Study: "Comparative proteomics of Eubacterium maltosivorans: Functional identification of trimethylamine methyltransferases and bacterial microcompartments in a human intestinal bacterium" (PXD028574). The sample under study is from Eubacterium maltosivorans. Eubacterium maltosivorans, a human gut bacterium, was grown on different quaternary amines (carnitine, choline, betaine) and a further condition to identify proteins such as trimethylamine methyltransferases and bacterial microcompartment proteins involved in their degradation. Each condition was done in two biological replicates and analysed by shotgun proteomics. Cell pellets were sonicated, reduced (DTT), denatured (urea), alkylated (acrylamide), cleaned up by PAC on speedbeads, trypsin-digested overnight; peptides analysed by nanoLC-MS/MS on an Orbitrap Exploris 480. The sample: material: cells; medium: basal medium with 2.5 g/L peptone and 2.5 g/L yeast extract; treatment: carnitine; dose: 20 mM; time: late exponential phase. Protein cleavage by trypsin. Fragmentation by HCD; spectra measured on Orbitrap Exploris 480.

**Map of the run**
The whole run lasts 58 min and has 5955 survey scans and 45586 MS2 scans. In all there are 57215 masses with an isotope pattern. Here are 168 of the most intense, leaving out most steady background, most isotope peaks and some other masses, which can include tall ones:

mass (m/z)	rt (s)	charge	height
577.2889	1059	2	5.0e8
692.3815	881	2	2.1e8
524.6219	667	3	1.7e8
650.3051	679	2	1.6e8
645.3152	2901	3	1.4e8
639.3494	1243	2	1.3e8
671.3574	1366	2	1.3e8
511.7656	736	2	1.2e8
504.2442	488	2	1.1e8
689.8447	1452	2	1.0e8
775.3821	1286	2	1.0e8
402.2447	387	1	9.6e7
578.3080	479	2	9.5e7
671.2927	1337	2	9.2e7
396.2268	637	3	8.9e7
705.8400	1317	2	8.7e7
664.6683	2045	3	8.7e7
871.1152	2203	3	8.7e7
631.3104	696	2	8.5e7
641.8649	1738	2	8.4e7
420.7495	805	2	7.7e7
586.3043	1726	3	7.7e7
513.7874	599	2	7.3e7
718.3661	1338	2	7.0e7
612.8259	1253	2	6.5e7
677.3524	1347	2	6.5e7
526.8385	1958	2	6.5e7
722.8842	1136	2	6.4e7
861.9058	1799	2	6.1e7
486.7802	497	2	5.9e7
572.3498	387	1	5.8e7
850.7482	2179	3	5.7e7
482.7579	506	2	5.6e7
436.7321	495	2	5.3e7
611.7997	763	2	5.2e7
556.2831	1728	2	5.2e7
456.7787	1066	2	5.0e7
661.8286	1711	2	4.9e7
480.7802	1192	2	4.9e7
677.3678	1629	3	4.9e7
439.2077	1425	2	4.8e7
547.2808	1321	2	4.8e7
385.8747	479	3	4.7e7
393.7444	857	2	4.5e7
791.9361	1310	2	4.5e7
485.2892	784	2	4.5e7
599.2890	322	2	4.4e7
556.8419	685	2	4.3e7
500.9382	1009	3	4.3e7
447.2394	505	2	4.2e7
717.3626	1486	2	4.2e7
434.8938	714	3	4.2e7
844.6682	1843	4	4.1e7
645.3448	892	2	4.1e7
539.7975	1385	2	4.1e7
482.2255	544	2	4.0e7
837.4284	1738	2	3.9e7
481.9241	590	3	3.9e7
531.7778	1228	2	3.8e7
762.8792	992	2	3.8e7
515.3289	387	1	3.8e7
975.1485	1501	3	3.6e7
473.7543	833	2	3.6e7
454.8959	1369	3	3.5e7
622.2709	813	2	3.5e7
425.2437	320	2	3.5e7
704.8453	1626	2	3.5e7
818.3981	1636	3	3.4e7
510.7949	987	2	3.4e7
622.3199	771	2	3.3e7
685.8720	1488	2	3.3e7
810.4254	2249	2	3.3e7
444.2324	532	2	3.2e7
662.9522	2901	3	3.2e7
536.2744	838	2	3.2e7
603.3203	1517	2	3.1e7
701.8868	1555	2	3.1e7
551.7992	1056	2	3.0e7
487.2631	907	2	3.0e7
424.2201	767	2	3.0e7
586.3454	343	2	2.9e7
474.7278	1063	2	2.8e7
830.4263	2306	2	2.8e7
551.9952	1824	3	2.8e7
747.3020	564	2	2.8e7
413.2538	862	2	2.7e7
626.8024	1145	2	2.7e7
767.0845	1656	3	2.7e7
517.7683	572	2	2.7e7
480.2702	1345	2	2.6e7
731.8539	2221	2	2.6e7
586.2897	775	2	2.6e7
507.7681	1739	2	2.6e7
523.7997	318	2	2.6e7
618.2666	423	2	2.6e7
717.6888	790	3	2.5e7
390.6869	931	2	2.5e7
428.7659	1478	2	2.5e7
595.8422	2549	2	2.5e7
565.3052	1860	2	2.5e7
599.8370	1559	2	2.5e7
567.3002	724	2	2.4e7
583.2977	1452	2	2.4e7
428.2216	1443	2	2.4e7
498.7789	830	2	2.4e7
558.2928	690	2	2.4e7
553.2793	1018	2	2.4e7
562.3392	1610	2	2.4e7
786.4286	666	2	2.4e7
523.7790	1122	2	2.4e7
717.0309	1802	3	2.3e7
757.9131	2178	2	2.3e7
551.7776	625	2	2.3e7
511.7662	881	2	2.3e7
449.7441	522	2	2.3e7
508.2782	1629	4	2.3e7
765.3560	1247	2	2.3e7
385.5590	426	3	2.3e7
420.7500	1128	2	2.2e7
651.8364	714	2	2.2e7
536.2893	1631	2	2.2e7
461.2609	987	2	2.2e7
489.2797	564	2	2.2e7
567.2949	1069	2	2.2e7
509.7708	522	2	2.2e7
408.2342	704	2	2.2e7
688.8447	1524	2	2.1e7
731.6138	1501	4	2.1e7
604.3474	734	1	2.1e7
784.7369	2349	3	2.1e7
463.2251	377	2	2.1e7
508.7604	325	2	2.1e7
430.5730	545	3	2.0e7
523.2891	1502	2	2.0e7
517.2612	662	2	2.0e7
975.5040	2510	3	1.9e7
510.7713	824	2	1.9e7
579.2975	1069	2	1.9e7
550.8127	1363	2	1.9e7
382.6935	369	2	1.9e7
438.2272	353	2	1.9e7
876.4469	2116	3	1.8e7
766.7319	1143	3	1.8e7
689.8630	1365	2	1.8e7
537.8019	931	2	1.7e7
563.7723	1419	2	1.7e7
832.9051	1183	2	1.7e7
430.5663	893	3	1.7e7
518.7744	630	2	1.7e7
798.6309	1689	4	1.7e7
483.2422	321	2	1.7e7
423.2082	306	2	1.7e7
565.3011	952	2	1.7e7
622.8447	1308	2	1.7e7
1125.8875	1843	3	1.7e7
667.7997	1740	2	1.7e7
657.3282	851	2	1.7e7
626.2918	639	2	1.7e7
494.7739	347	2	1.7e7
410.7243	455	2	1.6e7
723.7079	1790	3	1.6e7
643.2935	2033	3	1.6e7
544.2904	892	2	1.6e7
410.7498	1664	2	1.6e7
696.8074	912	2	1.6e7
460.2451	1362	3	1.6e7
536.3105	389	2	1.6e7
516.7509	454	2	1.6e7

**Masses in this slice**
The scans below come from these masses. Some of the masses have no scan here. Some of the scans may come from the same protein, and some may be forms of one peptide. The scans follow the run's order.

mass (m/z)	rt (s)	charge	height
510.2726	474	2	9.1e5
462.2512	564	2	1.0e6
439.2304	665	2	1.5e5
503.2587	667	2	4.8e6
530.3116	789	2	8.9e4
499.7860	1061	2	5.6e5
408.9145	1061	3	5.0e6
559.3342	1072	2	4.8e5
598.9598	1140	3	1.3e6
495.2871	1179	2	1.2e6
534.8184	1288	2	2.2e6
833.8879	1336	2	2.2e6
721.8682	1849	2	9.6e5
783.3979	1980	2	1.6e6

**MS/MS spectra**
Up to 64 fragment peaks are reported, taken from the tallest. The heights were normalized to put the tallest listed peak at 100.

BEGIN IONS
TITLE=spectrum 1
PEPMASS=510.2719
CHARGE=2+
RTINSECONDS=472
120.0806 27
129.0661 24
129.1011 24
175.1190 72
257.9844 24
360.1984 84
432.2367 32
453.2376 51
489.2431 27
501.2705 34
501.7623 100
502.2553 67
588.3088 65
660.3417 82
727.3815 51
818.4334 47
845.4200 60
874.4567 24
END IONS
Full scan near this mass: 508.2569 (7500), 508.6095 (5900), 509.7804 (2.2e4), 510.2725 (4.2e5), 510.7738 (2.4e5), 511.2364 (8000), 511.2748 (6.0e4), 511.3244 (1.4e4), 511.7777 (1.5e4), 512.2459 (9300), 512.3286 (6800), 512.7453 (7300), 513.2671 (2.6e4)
Annotated peaks: 120.0806: immonium F, 129.0661: b2, 175.1190: y1, 360.1984: y3, 432.2367: b4, 489.2431: y4, 501.2705: prec-H2O++, 501.7623: prec-NH3++, 588.3088: y5, 660.3417: b6, 727.3815: y6-NH3, 845.4200: b8, 874.4567: y7-NH3
ID: AGFRVEGQR (secure, 99%)
From: Trimethylamine methyltransferase (CPZ25_013915, A0A4P9C9V4)

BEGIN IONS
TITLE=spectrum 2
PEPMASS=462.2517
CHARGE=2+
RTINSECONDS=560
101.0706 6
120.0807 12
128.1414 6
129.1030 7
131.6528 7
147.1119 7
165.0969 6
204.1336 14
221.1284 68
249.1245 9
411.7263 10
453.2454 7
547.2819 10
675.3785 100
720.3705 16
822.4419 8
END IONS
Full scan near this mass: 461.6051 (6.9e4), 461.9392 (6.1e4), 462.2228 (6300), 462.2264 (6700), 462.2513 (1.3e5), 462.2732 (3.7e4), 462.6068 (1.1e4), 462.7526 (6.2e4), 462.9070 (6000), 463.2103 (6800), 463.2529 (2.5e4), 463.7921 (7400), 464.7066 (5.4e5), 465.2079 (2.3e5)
Annotated peaks: 120.0807: immonium F, 129.1030: y1-H2O, 147.1119: y1, 204.1336: y2, 221.1284: a2, 249.1245: b2, 411.7263: y7++, 453.2454: prec-H2O++, 675.3785: y6, 720.3705: b6, 822.4419: y7
ID: TFSIRDGK (secure, 98%)
From: Trimethylamine methyltransferase (CPZ25_013915, A0A4P9C9V4)

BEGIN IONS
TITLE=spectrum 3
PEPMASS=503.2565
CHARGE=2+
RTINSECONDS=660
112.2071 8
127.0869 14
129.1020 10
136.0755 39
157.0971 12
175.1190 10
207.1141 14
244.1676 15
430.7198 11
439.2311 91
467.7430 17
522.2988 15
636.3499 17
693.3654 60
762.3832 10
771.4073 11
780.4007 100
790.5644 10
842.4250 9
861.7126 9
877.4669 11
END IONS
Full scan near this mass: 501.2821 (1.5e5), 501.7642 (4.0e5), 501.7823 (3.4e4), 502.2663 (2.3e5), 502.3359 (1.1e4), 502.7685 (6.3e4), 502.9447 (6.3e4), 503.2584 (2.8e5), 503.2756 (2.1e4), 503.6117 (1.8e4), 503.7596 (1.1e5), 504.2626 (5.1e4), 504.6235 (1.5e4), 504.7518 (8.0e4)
Annotated peaks: 136.0755: immonium Y, 175.1190: y1, 430.7198: y8-NH3++, 439.2311: y8++, 467.7430: y9++, 522.2988: y4, 636.3499: y5, 693.3654: y6, 762.3832: y7-H2O, 780.4007: y7, 877.4669: y8
ID: AGPSGNYLAR (probable, 90%)
From: Trimethylamine methyltransferase (CPZ25_013915, A0A4P9C9V4)

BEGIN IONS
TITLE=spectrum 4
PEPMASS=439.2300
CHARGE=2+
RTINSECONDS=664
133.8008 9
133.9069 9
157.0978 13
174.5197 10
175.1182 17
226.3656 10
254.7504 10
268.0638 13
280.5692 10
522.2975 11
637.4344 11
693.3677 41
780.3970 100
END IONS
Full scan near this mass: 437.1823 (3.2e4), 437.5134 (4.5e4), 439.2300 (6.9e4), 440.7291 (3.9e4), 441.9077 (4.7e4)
Compared with scan 3, this peptide measures about 128.05 Da lighter. The peaks in common include scan 3's y1, y4, y6 and y7.
Annotated peaks: 157.0978: a2, 175.1182: y1, 522.2975: y4, 693.3677: y6, 780.3970: y7
ID: PSGNYLAR (secure, 99%)
From: Trimethylamine methyltransferase (CPZ25_013915, A0A4P9C9V4)

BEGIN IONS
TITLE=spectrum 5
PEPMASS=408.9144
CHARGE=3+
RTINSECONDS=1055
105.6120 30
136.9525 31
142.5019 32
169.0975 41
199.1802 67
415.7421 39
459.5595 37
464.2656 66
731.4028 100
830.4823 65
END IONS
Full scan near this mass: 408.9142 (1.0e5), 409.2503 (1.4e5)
Annotated peaks: 169.0975: internal AP, 199.1802: a2, 415.7421: y7++, 464.2656: y8++, 731.4028: y6, 830.4823: y7
ID: LLAPVAIDEKR (probable, 90%)
From: Trimethylamine methyltransferase (CPZ25_013915, A0A4P9C9V4)

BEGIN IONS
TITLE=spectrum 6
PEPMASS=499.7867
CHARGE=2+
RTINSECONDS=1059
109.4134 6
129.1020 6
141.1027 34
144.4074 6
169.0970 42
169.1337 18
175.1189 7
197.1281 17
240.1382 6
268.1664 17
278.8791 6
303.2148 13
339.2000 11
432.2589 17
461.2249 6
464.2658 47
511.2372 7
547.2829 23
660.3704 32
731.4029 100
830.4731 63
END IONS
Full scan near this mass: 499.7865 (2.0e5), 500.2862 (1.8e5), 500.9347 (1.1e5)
Against scan 5, this peptide measures about 226.16 Da lighter. The two peak together, so the shorter may have broken off the longer in the ion source. The peaks in common include scan 5's y6, y7 and y8++.
Annotated peaks: 141.1027: a2, 169.0970: b2, 169.1337: internal PV-CO, 175.1189: y1, 197.1281: internal PV, 268.1664: b3, 303.2148: y2, 339.2000: b4, 432.2589: y3, 464.2658: y8++, 547.2829: y4, 660.3704: y5, 731.4029: y6, 830.4731: y7
ID: APVAIDEKR (secure, 99%)
From: Trimethylamine methyltransferase (CPZ25_013915, A0A4P9C9V4)

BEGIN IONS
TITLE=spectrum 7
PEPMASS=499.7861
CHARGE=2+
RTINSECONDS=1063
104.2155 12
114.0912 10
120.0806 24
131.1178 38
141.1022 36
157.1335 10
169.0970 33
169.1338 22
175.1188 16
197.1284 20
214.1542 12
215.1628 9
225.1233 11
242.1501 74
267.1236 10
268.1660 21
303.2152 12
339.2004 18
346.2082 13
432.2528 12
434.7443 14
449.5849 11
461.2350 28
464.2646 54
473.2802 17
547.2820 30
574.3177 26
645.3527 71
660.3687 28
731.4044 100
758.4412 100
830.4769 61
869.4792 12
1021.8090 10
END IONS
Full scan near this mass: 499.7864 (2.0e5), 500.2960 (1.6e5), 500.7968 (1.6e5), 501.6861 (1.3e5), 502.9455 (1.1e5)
The same precursor as scan 6 and at about the same time. Recurring here: scan 6's y1, y2, y3, y4, y5, y6, y7 and y8++.
Annotated peaks: 141.1022: a2, 169.0970: b2, 169.1338: internal PV-CO, 175.1188: y1, 197.1284: internal PV, 268.1660: b3, 303.2152: y2, 339.2004: b4, 432.2528: y3, 464.2646: y8++, 547.2820: y4, 660.3687: y5, 731.4044: y6, 830.4769: y7
ID: APVAIDEKR (secure, 99%)
From: Trimethylamine methyltransferase (CPZ25_013915, A0A4P9C9V4)

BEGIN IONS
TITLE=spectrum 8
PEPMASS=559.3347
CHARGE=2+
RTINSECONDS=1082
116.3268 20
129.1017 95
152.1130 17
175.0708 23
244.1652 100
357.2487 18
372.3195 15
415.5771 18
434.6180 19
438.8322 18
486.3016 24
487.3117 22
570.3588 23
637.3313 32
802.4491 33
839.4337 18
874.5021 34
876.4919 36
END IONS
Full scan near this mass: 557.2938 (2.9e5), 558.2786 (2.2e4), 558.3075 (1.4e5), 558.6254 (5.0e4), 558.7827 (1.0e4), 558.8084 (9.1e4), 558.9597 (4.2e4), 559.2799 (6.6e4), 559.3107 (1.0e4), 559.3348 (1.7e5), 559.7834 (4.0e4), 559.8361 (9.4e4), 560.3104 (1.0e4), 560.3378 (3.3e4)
Annotated peaks: 129.1017: y1-H2O, 244.1652: y2, 357.2487: y3, 874.5021: b7, 876.4919: y7
ID: KIIDQYIPK (probable, 90%)
From: Trimethylamine methyltransferase (CPZ25_013915, A0A4P9C9V4)

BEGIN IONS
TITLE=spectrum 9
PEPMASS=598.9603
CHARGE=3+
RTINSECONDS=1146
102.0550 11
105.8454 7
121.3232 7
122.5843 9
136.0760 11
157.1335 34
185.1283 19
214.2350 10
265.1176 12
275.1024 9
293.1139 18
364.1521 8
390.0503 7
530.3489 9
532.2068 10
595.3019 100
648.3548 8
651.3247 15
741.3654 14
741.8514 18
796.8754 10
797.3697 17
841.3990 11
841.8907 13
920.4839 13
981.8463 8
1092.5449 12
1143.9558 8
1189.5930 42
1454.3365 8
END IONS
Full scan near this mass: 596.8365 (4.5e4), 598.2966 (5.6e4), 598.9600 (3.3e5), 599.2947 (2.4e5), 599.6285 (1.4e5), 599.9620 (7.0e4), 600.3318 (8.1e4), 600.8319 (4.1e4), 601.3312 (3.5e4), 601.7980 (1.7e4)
Annotated peaks: 102.0550: immonium E, 136.0760: immonium Y, 157.1335: a2, 185.1283: b2, 265.1176: internal EY-CO, 275.1024: internal EY-H2O, 293.1139: internal EY, 364.1521: internal AEY, 530.3489: y4, 532.2068: internal PGDFD, 595.3019: y10++, 741.3654: y12++, 796.8754: y13-H2O++, 797.3697: y13-NH3++, 841.3990: y14++, 920.4839: y7, 1092.5449: y9, 1189.5930: y10
ID: IAEYEPGDFDQVQRK (secure, 99%)
From: Trimethylamine methyltransferase (CPZ25_013915, A0A4P9C9V4)

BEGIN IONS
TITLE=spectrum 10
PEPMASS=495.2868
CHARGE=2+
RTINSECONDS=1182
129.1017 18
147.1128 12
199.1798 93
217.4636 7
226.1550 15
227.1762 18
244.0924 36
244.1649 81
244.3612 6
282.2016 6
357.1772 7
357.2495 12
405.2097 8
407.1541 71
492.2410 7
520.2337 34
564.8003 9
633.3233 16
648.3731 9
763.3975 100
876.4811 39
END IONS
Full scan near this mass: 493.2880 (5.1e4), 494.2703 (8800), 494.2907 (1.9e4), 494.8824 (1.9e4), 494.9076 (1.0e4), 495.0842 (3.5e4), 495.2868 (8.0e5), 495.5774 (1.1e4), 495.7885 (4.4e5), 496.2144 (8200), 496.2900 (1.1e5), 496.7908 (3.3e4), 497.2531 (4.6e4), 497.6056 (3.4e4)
Against scan 8, this peptide measures about 128.10 Da lighter. The peaks in common include scan 8's y2, y3 and y7.
Annotated peaks: 129.1017: y1-H2O, 147.1128: y1, 199.1798: a2, 226.1550: y2-H2O, 227.1762: b2, 244.0924: internal DQ, 244.1649: y2, 357.1772: internal IDQ, 357.2495: y3, 405.2097: internal QYI, 407.1541: internal DQY, 633.3233: b5, 648.3731: y5, 763.3975: y6, 876.4811: y7
ID: IIDQYIPK (secure, 99%)
From: Trimethylamine methyltransferase (CPZ25_013915, A0A4P9C9V4)

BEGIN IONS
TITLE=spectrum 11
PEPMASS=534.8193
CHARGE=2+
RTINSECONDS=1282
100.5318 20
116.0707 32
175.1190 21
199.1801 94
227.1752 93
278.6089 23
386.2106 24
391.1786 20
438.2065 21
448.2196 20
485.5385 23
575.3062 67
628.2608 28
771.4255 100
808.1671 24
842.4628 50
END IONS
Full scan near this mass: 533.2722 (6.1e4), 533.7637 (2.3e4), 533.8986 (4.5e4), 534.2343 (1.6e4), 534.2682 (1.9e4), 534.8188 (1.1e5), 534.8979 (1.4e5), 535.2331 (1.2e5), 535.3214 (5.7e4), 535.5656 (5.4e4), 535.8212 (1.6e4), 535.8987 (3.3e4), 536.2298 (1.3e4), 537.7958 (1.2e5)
Annotated peaks: 199.1801: a2, 227.1752: b2, 386.2106: y7++, 391.1786: y3, 575.3062: y5, 771.4255: y7, 842.4628: y8
ID: LLAPVAIDEK (probable, 90%)
From: Trimethylamine methyltransferase (CPZ25_013915, A0A4P9C9V4)

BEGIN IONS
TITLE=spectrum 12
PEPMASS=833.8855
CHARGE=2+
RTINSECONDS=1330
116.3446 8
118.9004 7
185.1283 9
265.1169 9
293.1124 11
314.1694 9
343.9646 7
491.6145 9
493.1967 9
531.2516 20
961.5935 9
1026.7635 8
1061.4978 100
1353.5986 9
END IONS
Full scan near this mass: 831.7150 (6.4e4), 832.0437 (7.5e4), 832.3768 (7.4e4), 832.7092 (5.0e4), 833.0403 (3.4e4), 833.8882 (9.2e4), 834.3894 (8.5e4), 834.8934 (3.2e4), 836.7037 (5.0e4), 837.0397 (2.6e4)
Compared with scan 9, this peptide measures about 128.10 Da lighter. Shared peaks include that scan's b2. Shifted by that mass, divided by the ion's charge: that scan's y10 to 1061.4978 (y9 here), y10++ to 531.2516 (y9++ here).
Annotated peaks: 185.1283: b2, 265.1169: internal EY-CO, 293.1124: internal EY, 314.1694: b3, 531.2516: y9++, 1061.4978: y9, 1353.5986: y11
ID: IAEYEPGDFDQVQR (uncertain, 60%) or something unlisted (uncertain, 40%)
From: Trimethylamine methyltransferase (CPZ25_013915, A0A4P9C9V4), if the peptide is right

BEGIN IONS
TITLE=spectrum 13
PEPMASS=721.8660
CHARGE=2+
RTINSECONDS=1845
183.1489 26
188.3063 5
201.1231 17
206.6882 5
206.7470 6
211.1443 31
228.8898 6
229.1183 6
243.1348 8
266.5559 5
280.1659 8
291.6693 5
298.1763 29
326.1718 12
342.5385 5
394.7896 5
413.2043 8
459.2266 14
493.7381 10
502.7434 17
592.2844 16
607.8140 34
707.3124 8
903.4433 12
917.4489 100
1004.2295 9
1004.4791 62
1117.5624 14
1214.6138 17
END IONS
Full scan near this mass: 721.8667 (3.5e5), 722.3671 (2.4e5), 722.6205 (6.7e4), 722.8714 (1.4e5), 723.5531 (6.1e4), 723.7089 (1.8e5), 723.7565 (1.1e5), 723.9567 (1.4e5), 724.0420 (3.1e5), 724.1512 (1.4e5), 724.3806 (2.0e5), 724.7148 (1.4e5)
Annotated peaks: 183.1489: internal LP-CO, 201.1231: a2, 211.1443: internal LP, 229.1183: b2, 298.1763: a3, 326.1718: b3, 413.2043: internal SPLD, 459.2266: y8++, 493.7381: y9-H2O++, 502.7434: y9++, 592.2844: y5, 607.8140: y11++, 707.3124: y6, 917.4489: y8, 1004.4791: y9, 1117.5624: y10, 1214.6138: y11
ID: DLPLSPLDNAMTR (secure, 99%)
From: Trimethylamine methyltransferase (CPZ25_013915, A0A4P9C9V4)

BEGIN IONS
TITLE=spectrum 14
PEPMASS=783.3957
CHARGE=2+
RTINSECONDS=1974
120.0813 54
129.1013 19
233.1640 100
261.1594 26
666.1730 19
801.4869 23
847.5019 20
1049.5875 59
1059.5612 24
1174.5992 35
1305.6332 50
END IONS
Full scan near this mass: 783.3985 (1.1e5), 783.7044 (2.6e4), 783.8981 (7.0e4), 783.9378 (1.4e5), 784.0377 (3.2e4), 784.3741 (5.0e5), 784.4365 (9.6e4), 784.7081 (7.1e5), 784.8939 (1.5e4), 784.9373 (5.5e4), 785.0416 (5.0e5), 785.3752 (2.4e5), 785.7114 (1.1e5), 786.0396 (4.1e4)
Annotated peaks: 120.0813: immonium F, 129.1013: y1-H2O, 233.1640: a2, 261.1594: b2, 801.4869: y7, 1059.5612: y9, 1174.5992: y10, 1305.6332: y11
ID: FIMDEENVQSILK (probable, 90%)
From: Trimethylamine methyltransferase (CPZ25_013915, A0A4P9C9V4)

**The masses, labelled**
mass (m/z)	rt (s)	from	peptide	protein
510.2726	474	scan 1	AGFRVEGQR	Trimethylamine methyltransferase (A0A4P9C9V4)
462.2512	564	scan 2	TFSIRDGK	Trimethylamine methyltransferase (A0A4P9C9V4)
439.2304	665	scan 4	PSGNYLAR	Trimethylamine methyltransferase (A0A4P9C9V4)
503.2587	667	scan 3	AGPSGNYLAR	Trimethylamine methyltransferase (A0A4P9C9V4)
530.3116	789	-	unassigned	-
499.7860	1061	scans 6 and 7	APVAIDEKR	Trimethylamine methyltransferase (A0A4P9C9V4)
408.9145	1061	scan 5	LLAPVAIDEKR	Trimethylamine methyltransferase (A0A4P9C9V4)
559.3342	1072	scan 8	KIIDQYIPK	Trimethylamine methyltransferase (A0A4P9C9V4)
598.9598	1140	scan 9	IAEYEPGDFDQVQRK	Trimethylamine methyltransferase (A0A4P9C9V4)
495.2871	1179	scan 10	IIDQYIPK	Trimethylamine methyltransferase (A0A4P9C9V4)
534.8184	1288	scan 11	LLAPVAIDEK	Trimethylamine methyltransferase (A0A4P9C9V4)
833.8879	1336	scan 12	IAEYEPGDFDQVQR (uncertain)	Trimethylamine methyltransferase (A0A4P9C9V4), if the peptide is right
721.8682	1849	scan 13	DLPLSPLDNAMTR	Trimethylamine methyltransferase (A0A4P9C9V4)
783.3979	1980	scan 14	FIMDEENVQSILK	Trimethylamine methyltransferase (A0A4P9C9V4)

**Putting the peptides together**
- Scans 1, 2, 3, 4, 5, 6, 7, 8, 9, 10, 11, 13 and 14: 12 peptides of Trimethylamine methyltransferase (CPZ25_013915, A0A4P9C9V4). These scans cover residues 49-57, 86-93, 144-156, 366-389, 398-407 and 450-472 of its 478 residues. Scan 12 may belong here too.